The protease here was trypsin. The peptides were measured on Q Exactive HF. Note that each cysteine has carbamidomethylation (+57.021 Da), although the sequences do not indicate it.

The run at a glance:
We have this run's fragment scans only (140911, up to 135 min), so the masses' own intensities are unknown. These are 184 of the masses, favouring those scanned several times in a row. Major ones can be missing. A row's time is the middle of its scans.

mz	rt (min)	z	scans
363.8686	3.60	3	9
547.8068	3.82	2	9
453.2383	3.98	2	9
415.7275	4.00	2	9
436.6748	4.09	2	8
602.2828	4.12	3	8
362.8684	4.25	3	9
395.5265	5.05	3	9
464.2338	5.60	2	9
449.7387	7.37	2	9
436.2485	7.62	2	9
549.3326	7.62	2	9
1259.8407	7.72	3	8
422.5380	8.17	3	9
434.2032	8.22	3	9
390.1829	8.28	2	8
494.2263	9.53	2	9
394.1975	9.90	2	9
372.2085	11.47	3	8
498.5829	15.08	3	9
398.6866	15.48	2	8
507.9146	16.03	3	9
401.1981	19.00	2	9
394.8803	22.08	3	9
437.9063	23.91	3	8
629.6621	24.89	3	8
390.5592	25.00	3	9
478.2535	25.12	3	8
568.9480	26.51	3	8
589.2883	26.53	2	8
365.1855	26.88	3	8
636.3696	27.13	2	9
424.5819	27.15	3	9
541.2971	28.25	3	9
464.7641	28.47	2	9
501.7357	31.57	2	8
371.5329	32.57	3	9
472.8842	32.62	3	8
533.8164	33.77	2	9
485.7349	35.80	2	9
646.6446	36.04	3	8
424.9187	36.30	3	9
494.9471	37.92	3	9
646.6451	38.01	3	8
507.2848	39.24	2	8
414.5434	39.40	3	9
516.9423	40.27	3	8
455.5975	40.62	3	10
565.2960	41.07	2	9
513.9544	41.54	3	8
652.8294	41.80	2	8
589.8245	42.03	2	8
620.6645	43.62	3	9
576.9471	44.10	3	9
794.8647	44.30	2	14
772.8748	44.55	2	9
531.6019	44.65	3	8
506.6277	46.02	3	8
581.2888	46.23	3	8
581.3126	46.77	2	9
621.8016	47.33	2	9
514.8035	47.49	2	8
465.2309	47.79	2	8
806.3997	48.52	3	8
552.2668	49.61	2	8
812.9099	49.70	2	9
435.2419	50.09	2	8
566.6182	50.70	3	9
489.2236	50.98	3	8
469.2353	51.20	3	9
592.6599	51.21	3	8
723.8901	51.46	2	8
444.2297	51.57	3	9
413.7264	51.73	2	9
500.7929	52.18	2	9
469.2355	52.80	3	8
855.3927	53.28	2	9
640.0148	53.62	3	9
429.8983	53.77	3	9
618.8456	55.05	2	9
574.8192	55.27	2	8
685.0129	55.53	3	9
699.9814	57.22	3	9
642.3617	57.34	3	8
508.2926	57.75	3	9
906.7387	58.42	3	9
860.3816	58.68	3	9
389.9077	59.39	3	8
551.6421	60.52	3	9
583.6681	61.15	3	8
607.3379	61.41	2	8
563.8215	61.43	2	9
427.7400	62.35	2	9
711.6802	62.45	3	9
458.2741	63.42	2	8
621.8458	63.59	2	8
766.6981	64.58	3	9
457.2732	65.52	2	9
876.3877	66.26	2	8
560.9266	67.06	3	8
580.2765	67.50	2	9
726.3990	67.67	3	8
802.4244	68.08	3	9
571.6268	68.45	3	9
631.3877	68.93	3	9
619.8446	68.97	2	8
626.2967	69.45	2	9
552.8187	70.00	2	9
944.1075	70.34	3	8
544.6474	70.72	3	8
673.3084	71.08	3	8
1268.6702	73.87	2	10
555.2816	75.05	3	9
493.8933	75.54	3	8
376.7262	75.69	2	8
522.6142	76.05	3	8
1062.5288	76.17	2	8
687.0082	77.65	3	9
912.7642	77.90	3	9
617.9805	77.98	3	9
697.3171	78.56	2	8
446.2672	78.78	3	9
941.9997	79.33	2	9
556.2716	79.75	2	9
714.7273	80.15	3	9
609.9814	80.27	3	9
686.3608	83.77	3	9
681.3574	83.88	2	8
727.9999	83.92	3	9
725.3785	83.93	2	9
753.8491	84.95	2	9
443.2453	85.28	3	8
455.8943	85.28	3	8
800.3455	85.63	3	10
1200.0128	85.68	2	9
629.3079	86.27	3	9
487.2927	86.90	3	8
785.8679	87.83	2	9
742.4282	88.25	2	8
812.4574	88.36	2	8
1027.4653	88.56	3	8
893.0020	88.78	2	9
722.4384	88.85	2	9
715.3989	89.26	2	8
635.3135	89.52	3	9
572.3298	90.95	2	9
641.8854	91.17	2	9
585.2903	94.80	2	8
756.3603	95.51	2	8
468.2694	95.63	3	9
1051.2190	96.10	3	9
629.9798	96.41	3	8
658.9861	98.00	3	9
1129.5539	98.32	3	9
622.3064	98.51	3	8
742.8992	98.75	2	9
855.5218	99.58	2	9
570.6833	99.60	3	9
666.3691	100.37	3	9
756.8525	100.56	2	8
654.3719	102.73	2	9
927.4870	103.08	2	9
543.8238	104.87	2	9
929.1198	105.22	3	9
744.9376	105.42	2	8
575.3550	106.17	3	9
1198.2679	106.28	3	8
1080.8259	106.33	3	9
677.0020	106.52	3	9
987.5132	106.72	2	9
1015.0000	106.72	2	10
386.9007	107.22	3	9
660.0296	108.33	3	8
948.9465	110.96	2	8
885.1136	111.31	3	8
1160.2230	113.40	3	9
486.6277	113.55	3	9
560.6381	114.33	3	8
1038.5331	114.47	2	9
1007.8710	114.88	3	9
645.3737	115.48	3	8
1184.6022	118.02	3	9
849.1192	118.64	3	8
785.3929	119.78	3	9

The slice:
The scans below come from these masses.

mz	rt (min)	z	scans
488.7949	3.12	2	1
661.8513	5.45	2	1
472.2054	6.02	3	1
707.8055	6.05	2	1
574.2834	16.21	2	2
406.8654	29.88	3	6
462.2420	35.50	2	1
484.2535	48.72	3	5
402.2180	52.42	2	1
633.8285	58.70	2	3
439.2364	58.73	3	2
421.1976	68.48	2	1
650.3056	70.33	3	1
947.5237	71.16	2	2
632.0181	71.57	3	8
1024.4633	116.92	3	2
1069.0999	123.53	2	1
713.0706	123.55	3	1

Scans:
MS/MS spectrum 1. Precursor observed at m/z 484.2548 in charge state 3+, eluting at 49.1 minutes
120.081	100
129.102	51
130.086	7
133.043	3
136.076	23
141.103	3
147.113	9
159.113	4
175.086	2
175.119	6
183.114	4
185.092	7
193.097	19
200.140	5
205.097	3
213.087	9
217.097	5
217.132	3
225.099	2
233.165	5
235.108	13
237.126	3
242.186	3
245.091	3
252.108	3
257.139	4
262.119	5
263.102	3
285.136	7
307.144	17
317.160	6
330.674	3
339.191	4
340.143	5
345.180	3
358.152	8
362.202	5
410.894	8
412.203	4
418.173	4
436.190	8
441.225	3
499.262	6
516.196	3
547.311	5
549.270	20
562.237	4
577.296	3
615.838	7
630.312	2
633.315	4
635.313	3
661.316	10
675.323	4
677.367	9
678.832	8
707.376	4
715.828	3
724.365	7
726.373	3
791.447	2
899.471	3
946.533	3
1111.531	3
Sequences that fit:
1) GYHFGVLKLECK (firm)
Peak annotations:
120.081	100	immonium F
129.102	51	y1-H2O+
130.086	7	y1-NH3+
133.043	3	immonium C(cam)
136.076	23	immonium Y
141.103	3	unassigned
147.113	9	y1+
159.113	4	unassigned
175.086	2	unassigned
175.119	6	unassigned
183.114	4	unassigned
185.092	7	unassigned
193.097	19	a2+
200.140	5	unassigned
205.097	3	int(FG)
213.087	9	unassigned
217.097	5	unassigned
217.132	3	unassigned
225.099	2	unassigned
233.165	5	unassigned
235.108	13	unassigned
237.126	3	unassigned
242.186	3	int(LK)
245.091	3	unassigned
252.108	3	unassigned
257.139	4	int(HF-CO)
262.119	5	unassigned
263.102	3	unassigned
285.136	7	int(HF)
307.144	17	y2+
317.160	6	unassigned
330.674	3	y5-NH3++
339.191	4	y5++
340.143	5	b3-H2O+
345.180	3	unassigned
358.152	8	b3+
362.202	5	unassigned
410.894	8	y10+++
412.203	4	unassigned
418.173	4	y3-H2O+
436.190	8	y3+
441.225	3	int(HFGV)
499.262	6	unassigned
516.196	3	unassigned
547.311	5	y9++
549.270	20	y4+
562.237	4	b5+
577.296	3	unassigned
615.838	7	y10++
630.312	2	unassigned
633.315	4	a6+
635.313	3	unassigned
661.316	10	b6+
675.323	4	unassigned
677.367	9	y5+
678.832	8	unassigned
707.376	4	unassigned
715.828	3	unassigned
724.365	7	unassigned
726.373	3	unassigned
791.447	2	unassigned
899.471	3	unassigned
946.533	3	y8+
1111.531	3	unassigned

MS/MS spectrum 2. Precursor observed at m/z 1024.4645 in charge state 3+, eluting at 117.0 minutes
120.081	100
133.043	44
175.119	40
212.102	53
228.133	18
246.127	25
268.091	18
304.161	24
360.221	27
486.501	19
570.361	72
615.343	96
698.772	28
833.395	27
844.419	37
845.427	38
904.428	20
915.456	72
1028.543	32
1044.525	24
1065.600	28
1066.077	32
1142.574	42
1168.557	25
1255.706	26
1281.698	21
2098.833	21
Sequences that fit:
1) QDFEENGSM[Oxidation]ENVCLFLNLANDPTIER (good)
Peak annotations:
120.081	100	immonium F
133.043	44	immonium C(cam)
175.119	40	y1+
212.102	53	unassigned
228.133	18	int(LN)
246.127	25	unassigned
268.091	18	unassigned
304.161	24	y2+
360.221	27	unassigned
486.501	19	unassigned
570.361	72	unassigned
615.343	96	y5+
698.772	28	unassigned
833.395	27	unassigned
844.419	37	y7+
845.427	38	y7+ M+1
904.428	20	unassigned
915.456	72	y8+
1028.543	32	y9+
1044.525	24	unassigned
1065.600	28	unassigned
1066.077	32	unassigned
1142.574	42	y10+
1168.557	25	unassigned
1255.706	26	unassigned
1281.698	21	unassigned
2098.833	21	unassigned

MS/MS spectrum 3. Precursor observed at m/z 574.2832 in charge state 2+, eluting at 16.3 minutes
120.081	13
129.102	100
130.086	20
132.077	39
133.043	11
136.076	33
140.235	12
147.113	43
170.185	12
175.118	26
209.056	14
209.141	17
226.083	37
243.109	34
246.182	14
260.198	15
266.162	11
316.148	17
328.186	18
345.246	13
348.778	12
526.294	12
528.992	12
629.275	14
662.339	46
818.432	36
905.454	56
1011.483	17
Sequences that fit:
1) NQSGVSEDALK (good)
Peak annotations:
120.081	13	unassigned
129.102	100	y1-H2O+
130.086	20	y1-NH3+
132.077	39	unassigned
133.043	11	unassigned
136.076	33	unassigned
140.235	12	unassigned
147.113	43	y1+
170.185	12	unassigned
175.118	26	unassigned
209.056	14	unassigned
209.141	17	unassigned
226.083	37	b2-NH3+
243.109	34	b2+
246.182	14	unassigned
260.198	15	y2+
266.162	11	unassigned
316.148	17	unassigned
328.186	18	unassigned
345.246	13	unassigned
348.778	12	unassigned
526.294	12	unassigned
528.992	12	unassigned
629.275	14	unassigned
662.339	46	y6+
818.432	36	y8+
905.454	56	y9+
1011.483	17	unassigned

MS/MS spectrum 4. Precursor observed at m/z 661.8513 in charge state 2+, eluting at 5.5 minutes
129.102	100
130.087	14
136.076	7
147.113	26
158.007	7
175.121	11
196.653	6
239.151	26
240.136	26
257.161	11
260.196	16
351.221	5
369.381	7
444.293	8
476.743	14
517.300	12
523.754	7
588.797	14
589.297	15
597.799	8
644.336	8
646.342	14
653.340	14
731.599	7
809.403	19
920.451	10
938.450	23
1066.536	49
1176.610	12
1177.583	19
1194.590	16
Sequences that fit:
1) KQKEYEEQLK (firm)
Peak annotations:
129.102	100	y1-H2O+
130.087	14	y1-NH3+
136.076	7	immonium Y
147.113	26	y1+
158.007	7	unassigned
175.121	11	unassigned
196.653	6	unassigned
239.151	26	b2-H2O+
240.136	26	b2-NH3+
257.161	11	b2+
260.196	16	y2+
351.221	5	unassigned
369.381	7	unassigned
444.293	8	unassigned
476.743	14	unassigned
517.300	12	y4+
523.754	7	unassigned
588.797	14	b9++
589.297	15	y9-NH3++
597.799	8	y9++
644.336	8	unassigned
646.342	14	y5+
653.340	14	p-NH3++
731.599	7	unassigned
809.403	19	y6+
920.451	10	y7-H2O+
938.450	23	y7+
1066.536	49	y8+
1176.610	12	b9+
1177.583	19	y9-NH3+
1194.590	16	y9+

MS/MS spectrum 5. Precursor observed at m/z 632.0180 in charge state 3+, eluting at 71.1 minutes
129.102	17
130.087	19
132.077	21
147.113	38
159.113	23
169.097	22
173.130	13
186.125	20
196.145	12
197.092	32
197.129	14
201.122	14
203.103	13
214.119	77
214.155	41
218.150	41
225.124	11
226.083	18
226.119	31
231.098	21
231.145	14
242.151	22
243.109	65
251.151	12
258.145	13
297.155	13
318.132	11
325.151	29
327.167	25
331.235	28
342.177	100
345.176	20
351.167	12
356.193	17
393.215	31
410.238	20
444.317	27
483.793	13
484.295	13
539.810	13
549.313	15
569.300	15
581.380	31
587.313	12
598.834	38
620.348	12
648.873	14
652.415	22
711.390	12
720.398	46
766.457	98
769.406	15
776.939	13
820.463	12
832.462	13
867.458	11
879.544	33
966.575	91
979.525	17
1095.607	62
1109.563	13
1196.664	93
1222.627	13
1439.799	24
Sequences that fit:
1) VNQIGSVTESINAHLLAK (firm)
Peak annotations:
129.102	17	y1-H2O+
130.087	19	y1-NH3+
132.077	21	unassigned
147.113	38	y1+
159.113	23	unassigned
169.097	22	unassigned
173.130	13	unassigned
186.125	20	a2+
196.145	12	unassigned
197.092	32	b2-NH3+
197.129	14	unassigned
201.122	14	y2-NH3+
203.103	13	int(TE-CO)
214.119	77	b2+
214.155	41	int(QI-CO)
218.150	41	y2+
225.124	11	unassigned
226.083	18	unassigned
226.119	31	unassigned
231.098	21	int(TE)
231.145	14	unassigned
242.151	22	int(QI)
243.109	65	int(NQ)
251.151	12	int(HL)
258.145	13	int(IGS)
297.155	13	unassigned
318.132	11	int(TES)
325.151	29	b3-NH3+
327.167	25	unassigned
331.235	28	y3+
342.177	100	b3+
345.176	20	int(GSVT)
351.167	12	unassigned
356.193	17	int(NQI)
393.215	31	unassigned
410.238	20	unassigned
444.317	27	y4+
483.793	13	y9++
484.295	13	y9++ M+1
539.810	13	unassigned
549.313	15	unassigned
569.300	15	unassigned
581.380	31	y5+
587.313	12	unassigned
598.834	38	y11++
620.348	12	unassigned
648.873	14	unassigned
652.415	22	y6+
711.390	12	y14-H2O++
720.398	46	y14++
766.457	98	y7+
769.406	15	unassigned
776.939	13	y15++
820.463	12	unassigned
832.462	13	y16-NH3++
867.458	11	unassigned
879.544	33	y8+
966.575	91	y9+
979.525	17	unassigned
1095.607	62	y10+
1109.563	13	unassigned
1196.664	93	y11+
1222.627	13	unassigned
1439.799	24	y14+

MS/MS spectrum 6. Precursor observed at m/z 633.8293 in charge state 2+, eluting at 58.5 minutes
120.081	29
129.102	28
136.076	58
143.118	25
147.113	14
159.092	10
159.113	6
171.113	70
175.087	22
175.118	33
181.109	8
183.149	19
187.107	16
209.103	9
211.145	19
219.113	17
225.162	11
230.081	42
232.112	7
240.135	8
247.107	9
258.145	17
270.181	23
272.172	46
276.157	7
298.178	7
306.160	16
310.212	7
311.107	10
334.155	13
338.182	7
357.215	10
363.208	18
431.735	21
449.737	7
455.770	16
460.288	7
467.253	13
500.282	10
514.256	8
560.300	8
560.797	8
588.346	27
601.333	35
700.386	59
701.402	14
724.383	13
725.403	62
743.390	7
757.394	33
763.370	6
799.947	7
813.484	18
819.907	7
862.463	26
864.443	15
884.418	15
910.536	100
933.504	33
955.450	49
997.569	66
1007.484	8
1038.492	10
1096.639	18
Sequences that fit:
1) FWAHHQLTAR (firm)
Peak annotations:
120.081	29	immonium F
129.102	28	unassigned
136.076	58	unassigned
143.118	25	unassigned
147.113	14	unassigned
159.092	10	immonium W
159.113	6	unassigned
171.113	70	unassigned
175.087	22	unassigned
175.118	33	y1+
181.109	8	unassigned
183.149	19	unassigned
187.107	16	unassigned
209.103	9	unassigned
211.145	19	unassigned
219.113	17	unassigned
225.162	11	unassigned
230.081	42	unassigned
232.112	7	unassigned
240.135	8	unassigned
247.107	9	unassigned
258.145	17	unassigned
270.181	23	unassigned
272.172	46	unassigned
276.157	7	unassigned
298.178	7	unassigned
306.160	16	a2+
310.212	7	unassigned
311.107	10	unassigned
334.155	13	b2+
338.182	7	unassigned
357.215	10	unassigned
363.208	18	y6++
431.735	21	y7++
449.737	7	unassigned
455.770	16	unassigned
460.288	7	y4+
467.253	13	y8++
500.282	10	unassigned
514.256	8	unassigned
560.300	8	y9++
560.797	8	y9++ M+1
588.346	27	y5+
601.333	35	unassigned
700.386	59	unassigned
701.402	14	unassigned
724.383	13	unassigned
725.403	62	y6+
743.390	7	unassigned
757.394	33	unassigned
763.370	6	unassigned
799.947	7	unassigned
813.484	18	unassigned
819.907	7	unassigned
862.463	26	y7+
864.443	15	unassigned
884.418	15	unassigned
910.536	100	unassigned
933.504	33	y8+
955.450	49	unassigned
997.569	66	unassigned
1007.484	8	unassigned
1038.492	10	unassigned
1096.639	18	unassigned

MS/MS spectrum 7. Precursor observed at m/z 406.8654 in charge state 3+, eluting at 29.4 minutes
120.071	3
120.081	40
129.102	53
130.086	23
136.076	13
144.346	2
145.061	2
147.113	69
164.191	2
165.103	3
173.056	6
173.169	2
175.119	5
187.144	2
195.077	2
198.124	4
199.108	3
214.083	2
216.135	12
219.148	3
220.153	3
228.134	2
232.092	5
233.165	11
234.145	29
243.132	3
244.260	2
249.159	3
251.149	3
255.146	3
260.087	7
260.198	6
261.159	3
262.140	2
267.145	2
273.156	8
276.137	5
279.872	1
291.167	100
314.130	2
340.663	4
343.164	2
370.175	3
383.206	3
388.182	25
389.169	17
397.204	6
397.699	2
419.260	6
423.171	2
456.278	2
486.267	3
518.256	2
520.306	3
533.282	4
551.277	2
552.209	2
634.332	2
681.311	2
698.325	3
Sequences that fit:
1) KFQM[Oxidation]EFTGSK (good)
2) FQM[Oxidation]EFTGSKK (speculative)
Another sequence also explains some of the peaks.
Peak annotations for the first candidate:
120.071	3	unassigned
120.081	40	immonium F
129.102	53	y1-H2O+
130.086	23	y1-NH3+
136.076	13	unassigned
144.346	2	unassigned
145.061	2	int(GS)
147.113	69	y1+
164.191	2	unassigned
165.103	3	unassigned
173.056	6	unassigned
173.169	2	unassigned
175.119	5	unassigned
187.144	2	unassigned
195.077	2	unassigned
198.124	4	unassigned
199.108	3	unassigned
214.083	2	unassigned
216.135	12	y2-H2O+
219.148	3	unassigned
220.153	3	unassigned
228.134	2	unassigned
232.092	5	unassigned
233.165	11	unassigned
234.145	29	y2+
243.132	3	unassigned
244.260	2	unassigned
249.159	3	unassigned
251.149	3	unassigned
255.146	3	unassigned
260.087	7	unassigned
260.198	6	unassigned
261.159	3	unassigned
262.140	2	unassigned
267.145	2	unassigned
273.156	8	y3-H2O+
276.137	5	b4++
279.872	1	unassigned
291.167	100	y3+
314.130	2	unassigned
340.663	4	b5++
343.164	2	unassigned
370.175	3	unassigned
383.206	3	unassigned
388.182	25	unassigned
389.169	17	unassigned
397.204	6	unassigned
397.699	2	unassigned
419.260	6	unassigned
423.171	2	int(FQM[Oxidation])
456.278	2	unassigned
486.267	3	unassigned
518.256	2	unassigned
520.306	3	unassigned
533.282	4	unassigned
551.277	2	unassigned
552.209	2	int(FQM[Oxidation]E)
634.332	2	unassigned
681.311	2	unassigned
698.325	3	unassigned

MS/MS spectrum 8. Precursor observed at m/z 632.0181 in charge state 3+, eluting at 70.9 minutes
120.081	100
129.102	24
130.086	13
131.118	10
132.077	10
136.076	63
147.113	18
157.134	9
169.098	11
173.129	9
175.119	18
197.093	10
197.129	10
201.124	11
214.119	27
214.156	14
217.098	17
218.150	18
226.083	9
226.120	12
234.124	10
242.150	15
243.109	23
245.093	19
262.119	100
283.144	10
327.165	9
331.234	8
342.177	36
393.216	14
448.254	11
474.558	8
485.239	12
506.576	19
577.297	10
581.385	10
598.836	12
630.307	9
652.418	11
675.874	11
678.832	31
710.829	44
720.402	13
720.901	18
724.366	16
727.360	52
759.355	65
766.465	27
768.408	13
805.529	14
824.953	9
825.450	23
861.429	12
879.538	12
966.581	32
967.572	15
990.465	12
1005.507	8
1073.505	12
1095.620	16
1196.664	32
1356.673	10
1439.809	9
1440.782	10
The same precursor as scan 5 and at about the same time. Recurring here: that scan's y7+, y8+, y9+, y10+, y11+, y11++, y14+ and y14++.
Sequences that fit:
1) VNQIGSVTESINAHLLAK (firm)
Peak annotations:
120.081	100	unassigned
129.102	24	y1-H2O+
130.086	13	y1-NH3+
131.118	10	unassigned
132.077	10	unassigned
136.076	63	unassigned
147.113	18	y1+
157.134	9	unassigned
169.098	11	unassigned
173.129	9	unassigned
175.119	18	unassigned
197.093	10	b2-NH3+
197.129	10	unassigned
201.124	11	y2-NH3+
214.119	27	b2+
214.156	14	unassigned
217.098	17	unassigned
218.150	18	y2+
226.083	9	unassigned
226.120	12	unassigned
234.124	10	unassigned
242.150	15	unassigned
243.109	23	unassigned
245.093	19	unassigned
262.119	100	unassigned
283.144	10	unassigned
327.165	9	unassigned
331.234	8	y3+
342.177	36	b3+
393.216	14	unassigned
448.254	11	unassigned
474.558	8	unassigned
485.239	12	unassigned
506.576	19	unassigned
577.297	10	unassigned
581.385	10	y5+
598.836	12	y11++
630.307	9	unassigned
652.418	11	y6+
675.874	11	unassigned
678.832	31	unassigned
710.829	44	unassigned
720.402	13	y14++
720.901	18	y14++ M+1
724.366	16	unassigned
727.360	52	unassigned
759.355	65	unassigned
766.465	27	y7+
768.408	13	unassigned
805.529	14	unassigned
824.953	9	unassigned
825.450	23	unassigned
861.429	12	unassigned
879.538	12	y8+
966.581	32	y9+
967.572	15	unassigned
990.465	12	unassigned
1005.507	8	unassigned
1073.505	12	unassigned
1095.620	16	y10+
1196.664	32	y11+
1356.673	10	unassigned
1439.809	9	y14+
1440.782	10	unassigned
Apparently also in the isolation window: FNLPPSVM[Oxidation]EHFETATR, 3+, precursor 631.30. Ions: 175.119 (y1+); 262.119 (b2+); 448.254 (y4+); 577.297 (y5+); 724.366 (y6+); 861.429 (y7+); 990.465 (y8+)

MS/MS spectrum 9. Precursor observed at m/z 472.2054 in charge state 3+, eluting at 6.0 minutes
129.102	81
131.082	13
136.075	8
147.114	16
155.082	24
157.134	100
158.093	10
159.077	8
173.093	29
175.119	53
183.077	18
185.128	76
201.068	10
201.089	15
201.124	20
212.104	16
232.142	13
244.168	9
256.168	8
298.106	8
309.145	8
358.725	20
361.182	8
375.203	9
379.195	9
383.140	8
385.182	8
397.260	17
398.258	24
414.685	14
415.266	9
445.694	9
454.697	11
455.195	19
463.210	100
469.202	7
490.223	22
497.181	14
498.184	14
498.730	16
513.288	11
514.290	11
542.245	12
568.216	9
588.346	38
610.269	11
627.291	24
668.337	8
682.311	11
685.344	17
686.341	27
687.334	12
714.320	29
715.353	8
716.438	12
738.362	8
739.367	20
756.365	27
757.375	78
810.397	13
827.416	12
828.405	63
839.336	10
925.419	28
Sequences that fit:
1) EAMSAPNSHEEGR (firm)
Peak annotations:
129.102	81	unassigned
131.082	13	unassigned
136.075	8	unassigned
147.114	16	unassigned
155.082	24	unassigned
157.134	100	unassigned
158.093	10	y1-NH3+
159.077	8	unassigned
173.093	29	a2+
175.119	53	y1+
183.077	18	b2-H2O+
185.128	76	unassigned
201.068	10	unassigned
201.089	15	b2+
201.124	20	unassigned
212.104	16	unassigned
232.142	13	y2+
244.168	9	unassigned
256.168	8	unassigned
298.106	8	unassigned
309.145	8	unassigned
358.725	20	unassigned
361.182	8	y3+
375.203	9	unassigned
379.195	9	unassigned
383.140	8	unassigned
385.182	8	unassigned
397.260	17	unassigned
398.258	24	unassigned
414.685	14	y7++
415.266	9	unassigned
445.694	9	unassigned
454.697	11	y8-NH3++
455.195	19	unassigned
463.210	100	y8++
469.202	7	unassigned
490.223	22	y4+
497.181	14	unassigned
498.184	14	unassigned
498.730	16	y9++
513.288	11	unassigned
514.290	11	unassigned
542.245	12	y10++
568.216	9	unassigned
588.346	38	unassigned
610.269	11	y5-NH3+
627.291	24	y5+
668.337	8	unassigned
682.311	11	unassigned
685.344	17	unassigned
686.341	27	unassigned
687.334	12	unassigned
714.320	29	y6+
715.353	8	unassigned
716.438	12	unassigned
738.362	8	unassigned
739.367	20	unassigned
756.365	27	unassigned
757.375	78	unassigned
810.397	13	unassigned
827.416	12	unassigned
828.405	63	unassigned
839.336	10	unassigned
925.419	28	y8+

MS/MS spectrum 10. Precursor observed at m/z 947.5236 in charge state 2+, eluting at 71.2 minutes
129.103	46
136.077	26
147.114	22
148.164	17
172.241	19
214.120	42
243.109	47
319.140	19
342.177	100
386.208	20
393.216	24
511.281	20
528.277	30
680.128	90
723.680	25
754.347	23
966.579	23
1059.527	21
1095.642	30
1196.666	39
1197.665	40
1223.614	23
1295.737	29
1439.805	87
Same neutral mass as scan 8, at another charge and at about the same time. Shared peaks include that scan's b2+, b3+, y1+, y9+, y11+ and y14+.
Sequences that fit:
1) VNQIGSVTESINAHLLAK (good)
Peak annotations:
129.103	46	y1-H2O+
136.077	26	unassigned
147.114	22	y1+
148.164	17	unassigned
172.241	19	unassigned
214.120	42	b2+
243.109	47	unassigned
319.140	19	unassigned
342.177	100	b3+
386.208	20	int(QIGS)
393.216	24	unassigned
511.281	20	unassigned
528.277	30	unassigned
680.128	90	unassigned
723.680	25	unassigned
754.347	23	unassigned
966.579	23	y9+
1059.527	21	unassigned
1095.642	30	unassigned
1196.666	39	y11+
1197.665	40	y11+ M+1
1223.614	23	unassigned
1295.737	29	y12+
1439.805	87	y14+

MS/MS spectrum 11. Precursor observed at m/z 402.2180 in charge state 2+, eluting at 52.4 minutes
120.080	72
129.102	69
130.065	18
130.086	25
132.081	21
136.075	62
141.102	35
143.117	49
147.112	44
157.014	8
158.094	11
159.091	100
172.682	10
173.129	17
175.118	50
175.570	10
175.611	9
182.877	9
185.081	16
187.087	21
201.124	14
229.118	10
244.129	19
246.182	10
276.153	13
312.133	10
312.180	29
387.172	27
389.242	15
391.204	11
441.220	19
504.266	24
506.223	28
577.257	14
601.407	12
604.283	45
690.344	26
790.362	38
Sequences that fit: no peptide assigned

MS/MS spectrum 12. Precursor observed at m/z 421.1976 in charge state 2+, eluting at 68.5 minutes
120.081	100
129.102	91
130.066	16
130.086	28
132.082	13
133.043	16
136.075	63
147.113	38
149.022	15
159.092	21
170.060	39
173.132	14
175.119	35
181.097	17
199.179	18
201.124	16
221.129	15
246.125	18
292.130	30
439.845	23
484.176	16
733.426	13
Sequences that fit: no reliable match

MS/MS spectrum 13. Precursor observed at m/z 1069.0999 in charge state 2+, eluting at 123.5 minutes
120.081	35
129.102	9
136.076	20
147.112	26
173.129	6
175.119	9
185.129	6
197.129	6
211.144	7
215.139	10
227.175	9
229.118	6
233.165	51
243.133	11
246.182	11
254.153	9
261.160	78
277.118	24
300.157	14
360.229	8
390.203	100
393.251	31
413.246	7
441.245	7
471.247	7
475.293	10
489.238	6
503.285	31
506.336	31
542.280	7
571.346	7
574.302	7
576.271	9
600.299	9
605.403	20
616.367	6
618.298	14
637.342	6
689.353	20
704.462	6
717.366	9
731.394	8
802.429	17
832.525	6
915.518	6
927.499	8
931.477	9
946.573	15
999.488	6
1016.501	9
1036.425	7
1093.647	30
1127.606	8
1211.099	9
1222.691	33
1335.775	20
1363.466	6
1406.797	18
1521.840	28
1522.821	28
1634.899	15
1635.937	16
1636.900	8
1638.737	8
Sequences that fit:
1) LFELLDALEFNQVVIFVK (firm)
Peak annotations:
120.081	35	immonium F
129.102	9	y1-H2O+
136.076	20	unassigned
147.112	26	y1+
173.129	6	unassigned
175.119	9	unassigned
185.129	6	int(AL)
197.129	6	unassigned
211.144	7	unassigned
215.139	10	int(EL-CO)
227.175	9	int(LL)
229.118	6	int(LD)
233.165	51	a2+
243.133	11	int(EL)
246.182	11	y2+
254.153	9	unassigned
261.160	78	b2+
277.118	24	int(FE)
300.157	14	int(LDA)
360.229	8	int(VIF)
390.203	100	b3+
393.251	31	y3+
413.246	7	unassigned
441.245	7	int(NQVV)
471.247	7	int(ELLD)
475.293	10	a4+
489.238	6	unassigned
503.285	31	b4+
506.336	31	y4+
542.280	7	unassigned
571.346	7	unassigned
574.302	7	unassigned
576.271	9	unassigned
600.299	9	unassigned
605.403	20	y5+
616.367	6	b5+
618.298	14	unassigned
637.342	6	unassigned
689.353	20	unassigned
704.462	6	y6+
717.366	9	unassigned
731.394	8	b6+
802.429	17	b7+
832.525	6	y7+
915.518	6	b8+
927.499	8	unassigned
931.477	9	unassigned
946.573	15	y8+
999.488	6	unassigned
1016.501	9	unassigned
1036.425	7	unassigned
1093.647	30	y9+
1127.606	8	unassigned
1211.099	9	unassigned
1222.691	33	y10+
1335.775	20	y11+
1363.466	6	unassigned
1406.797	18	y12+
1521.840	28	y13+
1522.821	28	unassigned
1634.899	15	y14+
1635.937	16	unassigned
1636.900	8	unassigned
1638.737	8	unassigned

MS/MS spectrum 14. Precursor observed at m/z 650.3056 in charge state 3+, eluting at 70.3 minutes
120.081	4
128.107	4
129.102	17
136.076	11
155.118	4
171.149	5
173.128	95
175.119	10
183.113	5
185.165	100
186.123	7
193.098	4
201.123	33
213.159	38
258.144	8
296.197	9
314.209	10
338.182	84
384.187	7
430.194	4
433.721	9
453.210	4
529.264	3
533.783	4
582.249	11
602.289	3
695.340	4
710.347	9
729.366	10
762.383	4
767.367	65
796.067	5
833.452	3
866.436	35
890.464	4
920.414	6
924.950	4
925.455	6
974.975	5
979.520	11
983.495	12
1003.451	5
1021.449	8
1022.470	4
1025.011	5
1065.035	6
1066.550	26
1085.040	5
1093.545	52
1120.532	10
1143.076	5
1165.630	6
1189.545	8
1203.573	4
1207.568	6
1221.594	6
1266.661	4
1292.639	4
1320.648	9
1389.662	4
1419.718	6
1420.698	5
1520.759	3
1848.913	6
Sequences that fit: unassigned

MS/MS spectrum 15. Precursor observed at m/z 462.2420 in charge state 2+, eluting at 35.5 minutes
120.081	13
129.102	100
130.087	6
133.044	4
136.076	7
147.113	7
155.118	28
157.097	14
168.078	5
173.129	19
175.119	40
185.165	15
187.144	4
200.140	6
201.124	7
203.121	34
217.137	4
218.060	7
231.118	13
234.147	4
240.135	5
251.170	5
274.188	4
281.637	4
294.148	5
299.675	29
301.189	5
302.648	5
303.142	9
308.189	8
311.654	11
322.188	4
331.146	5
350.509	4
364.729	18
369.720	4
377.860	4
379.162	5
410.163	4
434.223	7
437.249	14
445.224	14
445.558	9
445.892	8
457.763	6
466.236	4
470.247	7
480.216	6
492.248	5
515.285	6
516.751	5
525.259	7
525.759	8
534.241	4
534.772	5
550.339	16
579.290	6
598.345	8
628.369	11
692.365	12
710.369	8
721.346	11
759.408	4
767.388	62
Sequences that fit:
1) GVGCLYVR (firm)
Peak annotations:
120.081	13	unassigned
129.102	100	a2+
130.087	6	unassigned
133.044	4	immonium C(cam)
136.076	7	immonium Y
147.113	7	unassigned
155.118	28	unassigned
157.097	14	b2+
168.078	5	unassigned
173.129	19	unassigned
175.119	40	y1+
185.165	15	unassigned
187.144	4	unassigned
200.140	6	unassigned
201.124	7	unassigned
203.121	34	unassigned
217.137	4	unassigned
218.060	7	unassigned
231.118	13	unassigned
234.147	4	unassigned
240.135	5	unassigned
251.170	5	unassigned
274.188	4	y2+
281.637	4	unassigned
294.148	5	unassigned
299.675	29	unassigned
301.189	5	unassigned
302.648	5	unassigned
303.142	9	unassigned
308.189	8	unassigned
311.654	11	unassigned
322.188	4	unassigned
331.146	5	int(GCL)
350.509	4	unassigned
364.729	18	unassigned
369.720	4	unassigned
377.860	4	unassigned
379.162	5	unassigned
410.163	4	unassigned
434.223	7	unassigned
437.249	14	y3+
445.224	14	unassigned
445.558	9	unassigned
445.892	8	unassigned
457.763	6	unassigned
466.236	4	unassigned
470.247	7	unassigned
480.216	6	unassigned
492.248	5	unassigned
515.285	6	unassigned
516.751	5	unassigned
525.259	7	unassigned
525.759	8	unassigned
534.241	4	unassigned
534.772	5	unassigned
550.339	16	y4+
579.290	6	unassigned
598.345	8	unassigned
628.369	11	unassigned
692.365	12	unassigned
710.369	8	y5+
721.346	11	unassigned
759.408	4	unassigned
767.388	62	y6+

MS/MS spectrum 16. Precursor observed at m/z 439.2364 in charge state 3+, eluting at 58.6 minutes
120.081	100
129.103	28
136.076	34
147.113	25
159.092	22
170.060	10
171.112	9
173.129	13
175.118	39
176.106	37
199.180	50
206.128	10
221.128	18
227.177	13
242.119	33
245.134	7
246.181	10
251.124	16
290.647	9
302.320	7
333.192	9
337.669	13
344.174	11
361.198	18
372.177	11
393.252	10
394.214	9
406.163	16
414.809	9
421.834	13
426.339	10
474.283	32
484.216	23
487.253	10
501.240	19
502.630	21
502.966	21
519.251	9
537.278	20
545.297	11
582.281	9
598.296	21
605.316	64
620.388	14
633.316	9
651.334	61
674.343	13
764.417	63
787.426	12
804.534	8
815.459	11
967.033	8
Sequences that fit:
1) QTRDPIMLWR (firm)
Peak annotations:
120.081	100	unassigned
129.103	28	unassigned
136.076	34	unassigned
147.113	25	unassigned
159.092	22	immonium W
170.060	10	unassigned
171.112	9	unassigned
173.129	13	unassigned
175.118	39	y1+
176.106	37	unassigned
199.180	50	unassigned
206.128	10	unassigned
221.128	18	unassigned
227.177	13	unassigned
242.119	33	b4-H2O++
245.134	7	unassigned
246.181	10	unassigned
251.124	16	b4++
290.647	9	b5-H2O++
302.320	7	unassigned
333.192	9	unassigned
337.669	13	unassigned
344.174	11	y2-NH3+
361.198	18	y2+
372.177	11	unassigned
393.252	10	unassigned
394.214	9	unassigned
406.163	16	unassigned
414.809	9	unassigned
421.834	13	unassigned
426.339	10	unassigned
474.283	32	y3+
484.216	23	b4-NH3+
487.253	10	unassigned
501.240	19	b4+
502.630	21	unassigned
502.966	21	unassigned
519.251	9	unassigned
537.278	20	unassigned
545.297	11	unassigned
582.281	9	unassigned
598.296	21	b5+
605.316	64	y4+
620.388	14	unassigned
633.316	9	unassigned
651.334	61	unassigned
674.343	13	unassigned
764.417	63	unassigned
787.426	12	unassigned
804.534	8	unassigned
815.459	11	y6+
967.033	8	unassigned

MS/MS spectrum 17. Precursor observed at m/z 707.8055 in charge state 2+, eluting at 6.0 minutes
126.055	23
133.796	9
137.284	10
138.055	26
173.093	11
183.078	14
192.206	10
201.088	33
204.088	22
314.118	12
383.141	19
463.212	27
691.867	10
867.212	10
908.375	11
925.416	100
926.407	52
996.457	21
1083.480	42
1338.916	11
The same neutral mass as scan 9, in a different charge state and at about the same time. Shared peaks include that scan's b2+, y8+ and y8++.
Sequences that fit:
1) EAMSAPNSHEEGR (good)
Peak annotations:
126.055	23	unassigned
133.796	9	unassigned
137.284	10	unassigned
138.055	26	unassigned
173.093	11	a2+
183.078	14	b2-H2O+
192.206	10	unassigned
201.088	33	b2+
204.088	22	unassigned
314.118	12	b3-H2O+
383.141	19	unassigned
463.212	27	y8++
691.867	10	unassigned
867.212	10	unassigned
908.375	11	unassigned
925.416	100	y8+
926.407	52	unassigned
996.457	21	y9+
1083.480	42	y10+
1338.916	11	unassigned

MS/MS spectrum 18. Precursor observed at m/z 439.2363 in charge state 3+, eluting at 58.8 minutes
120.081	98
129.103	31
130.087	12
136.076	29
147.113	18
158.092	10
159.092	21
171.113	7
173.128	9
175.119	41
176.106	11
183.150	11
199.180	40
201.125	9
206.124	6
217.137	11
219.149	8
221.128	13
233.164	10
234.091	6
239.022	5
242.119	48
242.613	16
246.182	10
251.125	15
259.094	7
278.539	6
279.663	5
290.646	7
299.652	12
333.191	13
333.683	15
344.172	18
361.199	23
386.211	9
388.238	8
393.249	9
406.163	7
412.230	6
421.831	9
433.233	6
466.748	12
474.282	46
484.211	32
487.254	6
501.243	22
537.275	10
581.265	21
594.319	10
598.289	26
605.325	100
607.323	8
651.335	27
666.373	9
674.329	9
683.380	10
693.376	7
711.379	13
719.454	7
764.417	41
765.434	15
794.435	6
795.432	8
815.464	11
The same precursor as scan 16 and at about the same time. Recurring here: scan 16's b4+, b4++, b5+, y1+, y2+, y3+, y4+ and y6+.
Sequences that fit:
1) QTRDPIMLWR (firm)
Peak annotations:
120.081	98	unassigned
129.103	31	unassigned
130.087	12	unassigned
136.076	29	unassigned
147.113	18	unassigned
158.092	10	y1-NH3+
159.092	21	immonium W
171.113	7	unassigned
173.128	9	unassigned
175.119	41	y1+
176.106	11	unassigned
183.150	11	unassigned
199.180	40	unassigned
201.125	9	unassigned
206.124	6	unassigned
217.137	11	unassigned
219.149	8	unassigned
221.128	13	unassigned
233.164	10	unassigned
234.091	6	unassigned
239.022	5	unassigned
242.119	48	b4-H2O++
242.613	16	b4-NH3++
246.182	10	unassigned
251.125	15	b4++
259.094	7	unassigned
278.539	6	unassigned
279.663	5	unassigned
290.646	7	b5-H2O++
299.652	12	b5++
333.191	13	unassigned
333.683	15	unassigned
344.172	18	y2-NH3+
361.199	23	y2+
386.211	9	b3+
388.238	8	unassigned
393.249	9	unassigned
406.163	7	unassigned
412.230	6	unassigned
421.831	9	unassigned
433.233	6	p-H2O+++
466.748	12	unassigned
474.282	46	y3+
484.211	32	b4-NH3+
487.254	6	unassigned
501.243	22	b4+
537.275	10	unassigned
581.265	21	b5-NH3+
594.319	10	y9++
598.289	26	b5+
605.325	100	y4+
607.323	8	unassigned
651.335	27	unassigned
666.373	9	unassigned
674.329	9	unassigned
683.380	10	a6+
693.376	7	b6-H2O+
711.379	13	b6+
719.454	7	unassigned
764.417	41	unassigned
765.434	15	unassigned
794.435	6	unassigned
795.432	8	unassigned
815.464	11	y6+

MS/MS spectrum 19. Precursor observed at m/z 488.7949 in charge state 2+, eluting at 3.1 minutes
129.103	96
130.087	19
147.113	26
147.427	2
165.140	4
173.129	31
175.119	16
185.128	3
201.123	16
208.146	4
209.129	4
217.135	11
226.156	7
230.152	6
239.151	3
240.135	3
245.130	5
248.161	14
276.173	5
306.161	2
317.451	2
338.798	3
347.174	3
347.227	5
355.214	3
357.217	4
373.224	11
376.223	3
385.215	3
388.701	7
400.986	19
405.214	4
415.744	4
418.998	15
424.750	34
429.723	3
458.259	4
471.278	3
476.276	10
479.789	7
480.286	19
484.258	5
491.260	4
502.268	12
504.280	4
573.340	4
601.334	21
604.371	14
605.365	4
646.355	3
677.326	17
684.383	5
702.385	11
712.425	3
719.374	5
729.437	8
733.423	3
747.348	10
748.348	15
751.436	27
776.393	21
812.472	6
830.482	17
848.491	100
Sequences that fit:
1) KPFKEVTK (firm)
Peak annotations:
129.103	96	y1-H2O+
130.087	19	y1-NH3+
147.113	26	y1+
147.427	2	unassigned
165.140	4	unassigned
173.129	31	int(VT-CO)
175.119	16	unassigned
185.128	3	unassigned
201.123	16	int(VT)
208.146	4	b2-H2O+
209.129	4	b2-NH3+
217.135	11	int(PF-CO)
226.156	7	b2+
230.152	6	y2-H2O+
239.151	3	unassigned
240.135	3	unassigned
245.130	5	int(PF)
248.161	14	y2+
276.173	5	int(FK)
306.161	2	unassigned
317.451	2	unassigned
338.798	3	unassigned
347.174	3	unassigned
347.227	5	y3+
355.214	3	b3-H2O+
357.217	4	int(KEV)
373.224	11	b3+
376.223	3	y6++
385.215	3	unassigned
388.701	7	unassigned
400.986	19	unassigned
405.214	4	int(FKE)
415.744	4	b7++
418.998	15	unassigned
424.750	34	y7++
429.723	3	unassigned
458.259	4	y4-H2O+
471.278	3	unassigned
476.276	10	y4+
479.789	7	p-H2O++
480.286	19	p-NH3++
484.258	5	unassigned
491.260	4	unassigned
502.268	12	int(PFKE)
504.280	4	int(FKEV)
573.340	4	unassigned
601.334	21	int(PFKEV)
604.371	14	y5+
605.365	4	unassigned
646.355	3	unassigned
677.326	17	unassigned
684.383	5	unassigned
702.385	11	int(PFKEVT)
712.425	3	unassigned
719.374	5	unassigned
729.437	8	b6+
733.423	3	y6-H2O+
747.348	10	unassigned
748.348	15	unassigned
751.436	27	y6+
776.393	21	unassigned
812.472	6	b7-H2O+
830.482	17	b7+
848.491	100	y7+

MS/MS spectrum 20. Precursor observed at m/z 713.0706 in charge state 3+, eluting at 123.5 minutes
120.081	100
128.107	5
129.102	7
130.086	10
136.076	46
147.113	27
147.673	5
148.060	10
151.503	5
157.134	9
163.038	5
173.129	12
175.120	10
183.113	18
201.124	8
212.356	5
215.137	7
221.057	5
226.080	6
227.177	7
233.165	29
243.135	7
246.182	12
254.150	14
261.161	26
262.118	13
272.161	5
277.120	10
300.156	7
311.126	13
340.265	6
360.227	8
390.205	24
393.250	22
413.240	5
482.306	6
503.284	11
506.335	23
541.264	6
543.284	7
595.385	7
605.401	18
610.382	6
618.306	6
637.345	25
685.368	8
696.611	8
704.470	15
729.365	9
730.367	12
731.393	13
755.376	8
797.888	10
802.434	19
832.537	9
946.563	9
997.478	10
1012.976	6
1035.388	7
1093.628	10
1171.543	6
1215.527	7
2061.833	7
Same neutral mass as scan 13, at another charge and at about the same time. The peaks in common include that scan's y2+, y3+, y4+, y5+, y6+, y7+, y8+ and y9+.
Sequences that fit:
1) LFELLDALEFNQVVIFVK (firm)
Peak annotations:
120.081	100	immonium F
128.107	5	unassigned
129.102	7	y1-H2O+
130.086	10	y1-NH3+
136.076	46	unassigned
147.113	27	y1+
147.673	5	unassigned
148.060	10	unassigned
151.503	5	unassigned
157.134	9	unassigned
163.038	5	unassigned
173.129	12	unassigned
175.120	10	unassigned
183.113	18	unassigned
201.124	8	unassigned
212.356	5	unassigned
215.137	7	int(EL-CO)
221.057	5	unassigned
226.080	6	unassigned
227.177	7	int(LL)
233.165	29	a2+
243.135	7	int(EL)
246.182	12	y2+
254.150	14	unassigned
261.161	26	b2+
262.118	13	int(FN)
272.161	5	unassigned
277.120	10	int(FE)
300.156	7	int(LDA)
311.126	13	unassigned
340.265	6	unassigned
360.227	8	int(VIF)
390.205	24	b3+
393.250	22	y3+
413.240	5	int(LLDA)
482.306	6	unassigned
503.284	11	b4+
506.335	23	y4+
541.264	6	unassigned
543.284	7	unassigned
595.385	7	unassigned
605.401	18	y5+
610.382	6	unassigned
618.306	6	unassigned
637.345	25	unassigned
685.368	8	unassigned
696.611	8	unassigned
704.470	15	y6+
729.365	9	unassigned
730.367	12	unassigned
731.393	13	b6+
755.376	8	unassigned
797.888	10	unassigned
802.434	19	b7+
832.537	9	y7+
946.563	9	y8+
997.478	10	unassigned
1012.976	6	unassigned
1035.388	7	unassigned
1093.628	10	y9+
1171.543	6	unassigned
1215.527	7	unassigned
2061.833	7	unassigned

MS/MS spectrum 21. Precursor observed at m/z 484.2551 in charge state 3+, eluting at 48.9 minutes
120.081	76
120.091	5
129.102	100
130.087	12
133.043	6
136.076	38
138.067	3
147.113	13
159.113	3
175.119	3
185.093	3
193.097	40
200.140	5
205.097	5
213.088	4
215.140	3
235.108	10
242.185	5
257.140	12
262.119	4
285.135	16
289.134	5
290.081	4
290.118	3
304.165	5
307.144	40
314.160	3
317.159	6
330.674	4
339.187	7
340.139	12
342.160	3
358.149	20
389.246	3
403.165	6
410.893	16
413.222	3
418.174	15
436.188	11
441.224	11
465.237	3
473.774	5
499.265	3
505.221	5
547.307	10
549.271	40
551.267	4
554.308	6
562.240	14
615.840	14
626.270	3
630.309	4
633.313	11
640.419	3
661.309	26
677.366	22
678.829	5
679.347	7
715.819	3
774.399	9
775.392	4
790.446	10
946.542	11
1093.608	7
The same precursor as scan 1 and at about the same time. Shared peaks include that scan's y3+, y4+, y5+, y5++, y8+, y9++, y10++ and y10+++.
Sequences that fit:
1) GYHFGVLKLECK (firm)
Peak annotations:
120.081	76	immonium F
120.091	5	unassigned
129.102	100	y1-H2O+
130.087	12	y1-NH3+
133.043	6	immonium C(cam)
136.076	38	immonium Y
138.067	3	unassigned
147.113	13	y1+
159.113	3	unassigned
175.119	3	unassigned
185.093	3	unassigned
193.097	40	a2+
200.140	5	unassigned
205.097	5	int(FG)
213.088	4	unassigned
215.140	3	unassigned
235.108	10	unassigned
242.185	5	int(LK)
257.140	12	int(HF-CO)
262.119	4	unassigned
285.135	16	int(HF)
289.134	5	y2-H2O+
290.081	4	int(EC)
290.118	3	y2-NH3+
304.165	5	int(FGV)
307.144	40	y2+
314.160	3	unassigned
317.159	6	unassigned
330.674	4	y5-NH3++
339.187	7	y5++
340.139	12	b3-H2O+
342.160	3	unassigned
358.149	20	b3+
389.246	3	unassigned
403.165	6	int(LEC)
410.893	16	y10+++
413.222	3	unassigned
418.174	15	y3-H2O+
436.188	11	y3+
441.224	11	int(HFGV)
465.237	3	unassigned
473.774	5	y8++
499.265	3	unassigned
505.221	5	b4+
547.307	10	y9++
549.271	40	y4+
551.267	4	unassigned
554.308	6	unassigned
562.240	14	b5+
615.840	14	y10++
626.270	3	unassigned
630.309	4	unassigned
633.313	11	a6+
640.419	3	unassigned
661.309	26	b6+
677.366	22	y5+
678.829	5	unassigned
679.347	7	unassigned
715.819	3	unassigned
774.399	9	b7+
775.392	4	unassigned
790.446	10	y6+
946.542	11	y8+
1093.608	7	y9+

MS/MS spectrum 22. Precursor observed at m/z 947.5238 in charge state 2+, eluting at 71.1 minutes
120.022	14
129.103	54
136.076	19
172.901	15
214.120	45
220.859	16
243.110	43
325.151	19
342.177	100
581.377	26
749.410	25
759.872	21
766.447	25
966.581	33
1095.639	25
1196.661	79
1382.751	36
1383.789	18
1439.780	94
Same precursor as scan 10 and at about the same time. Shared peaks include that scan's b2+, b3+, y9+, y11+ and y14+.
Sequences that fit:
1) VNQIGSVTESINAHLLAK (good)
Peak annotations:
120.022	14	unassigned
129.103	54	y1-H2O+
136.076	19	unassigned
172.901	15	unassigned
214.120	45	b2+
220.859	16	unassigned
243.110	43	int(NQ)
325.151	19	b3-NH3+
342.177	100	b3+
581.377	26	y5+
749.410	25	unassigned
759.872	21	unassigned
766.447	25	y7+
966.581	33	y9+
1095.639	25	unassigned
1196.661	79	y11+
1382.751	36	y13+
1383.789	18	unassigned
1439.780	94	y14+

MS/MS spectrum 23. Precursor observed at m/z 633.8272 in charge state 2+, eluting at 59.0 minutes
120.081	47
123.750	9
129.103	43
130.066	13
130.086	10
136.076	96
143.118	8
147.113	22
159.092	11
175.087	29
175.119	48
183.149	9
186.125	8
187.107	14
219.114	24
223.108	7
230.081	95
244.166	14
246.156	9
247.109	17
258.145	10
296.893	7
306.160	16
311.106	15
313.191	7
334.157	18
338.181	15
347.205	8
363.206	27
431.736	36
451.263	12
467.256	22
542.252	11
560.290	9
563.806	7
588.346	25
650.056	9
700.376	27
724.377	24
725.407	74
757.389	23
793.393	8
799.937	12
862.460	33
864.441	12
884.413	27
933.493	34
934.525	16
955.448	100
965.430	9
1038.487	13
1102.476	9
Same precursor as scan 6. Recurring here: scan 6's y5+, y6+, y6++, y7+, y7++, y8+, y8++ and y9++.
Sequences that fit:
1) FWAHHQLTAR (firm)
Peak annotations:
120.081	47	immonium F
123.750	9	unassigned
129.103	43	unassigned
130.066	13	unassigned
130.086	10	unassigned
136.076	96	unassigned
143.118	8	unassigned
147.113	22	unassigned
159.092	11	immonium W
175.087	29	unassigned
175.119	48	y1+
183.149	9	unassigned
186.125	8	unassigned
187.107	14	unassigned
219.114	24	unassigned
223.108	7	unassigned
230.081	95	unassigned
244.166	14	unassigned
246.156	9	y2+
247.109	17	unassigned
258.145	10	unassigned
296.893	7	unassigned
306.160	16	a2+
311.106	15	unassigned
313.191	7	unassigned
334.157	18	b2+
338.181	15	unassigned
347.205	8	y3+
363.206	27	y6++
431.736	36	y7++
451.263	12	unassigned
467.256	22	y8++
542.252	11	b4+
560.290	9	y9++
563.806	7	unassigned
588.346	25	y5+
650.056	9	unassigned
700.376	27	unassigned
724.377	24	unassigned
725.407	74	y6+
757.389	23	unassigned
793.393	8	unassigned
799.937	12	unassigned
862.460	33	y7+
864.441	12	unassigned
884.413	27	unassigned
933.493	34	y8+
934.525	16	unassigned
955.448	100	unassigned
965.430	9	unassigned
1038.487	13	unassigned
1102.476	9	unassigned

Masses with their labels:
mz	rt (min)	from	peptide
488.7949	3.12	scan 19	KPFKEVTK
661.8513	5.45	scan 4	KQKEYEEQLK
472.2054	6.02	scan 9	EAMSAPNSHEEGR
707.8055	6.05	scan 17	EAMSAPNSHEEGR
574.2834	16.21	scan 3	NQSGVSEDALK
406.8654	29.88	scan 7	KFQM[Oxidation]EFTGSK
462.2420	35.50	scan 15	GVGCLYVR
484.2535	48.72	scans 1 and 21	GYHFGVLKLECK
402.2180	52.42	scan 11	unknown
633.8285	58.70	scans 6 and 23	FWAHHQLTAR
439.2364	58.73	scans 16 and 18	QTRDPIMLWR
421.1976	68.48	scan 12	unknown
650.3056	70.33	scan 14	unknown
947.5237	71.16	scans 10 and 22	VNQIGSVTESINAHLLAK
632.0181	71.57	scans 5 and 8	VNQIGSVTESINAHLLAK
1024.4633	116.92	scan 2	QDFEENGSM[Oxidation]ENVCLFLNLANDPTIER
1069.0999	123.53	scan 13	LFELLDALEFNQVVIFVK
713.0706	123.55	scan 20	LFELLDALEFNQVVIFVK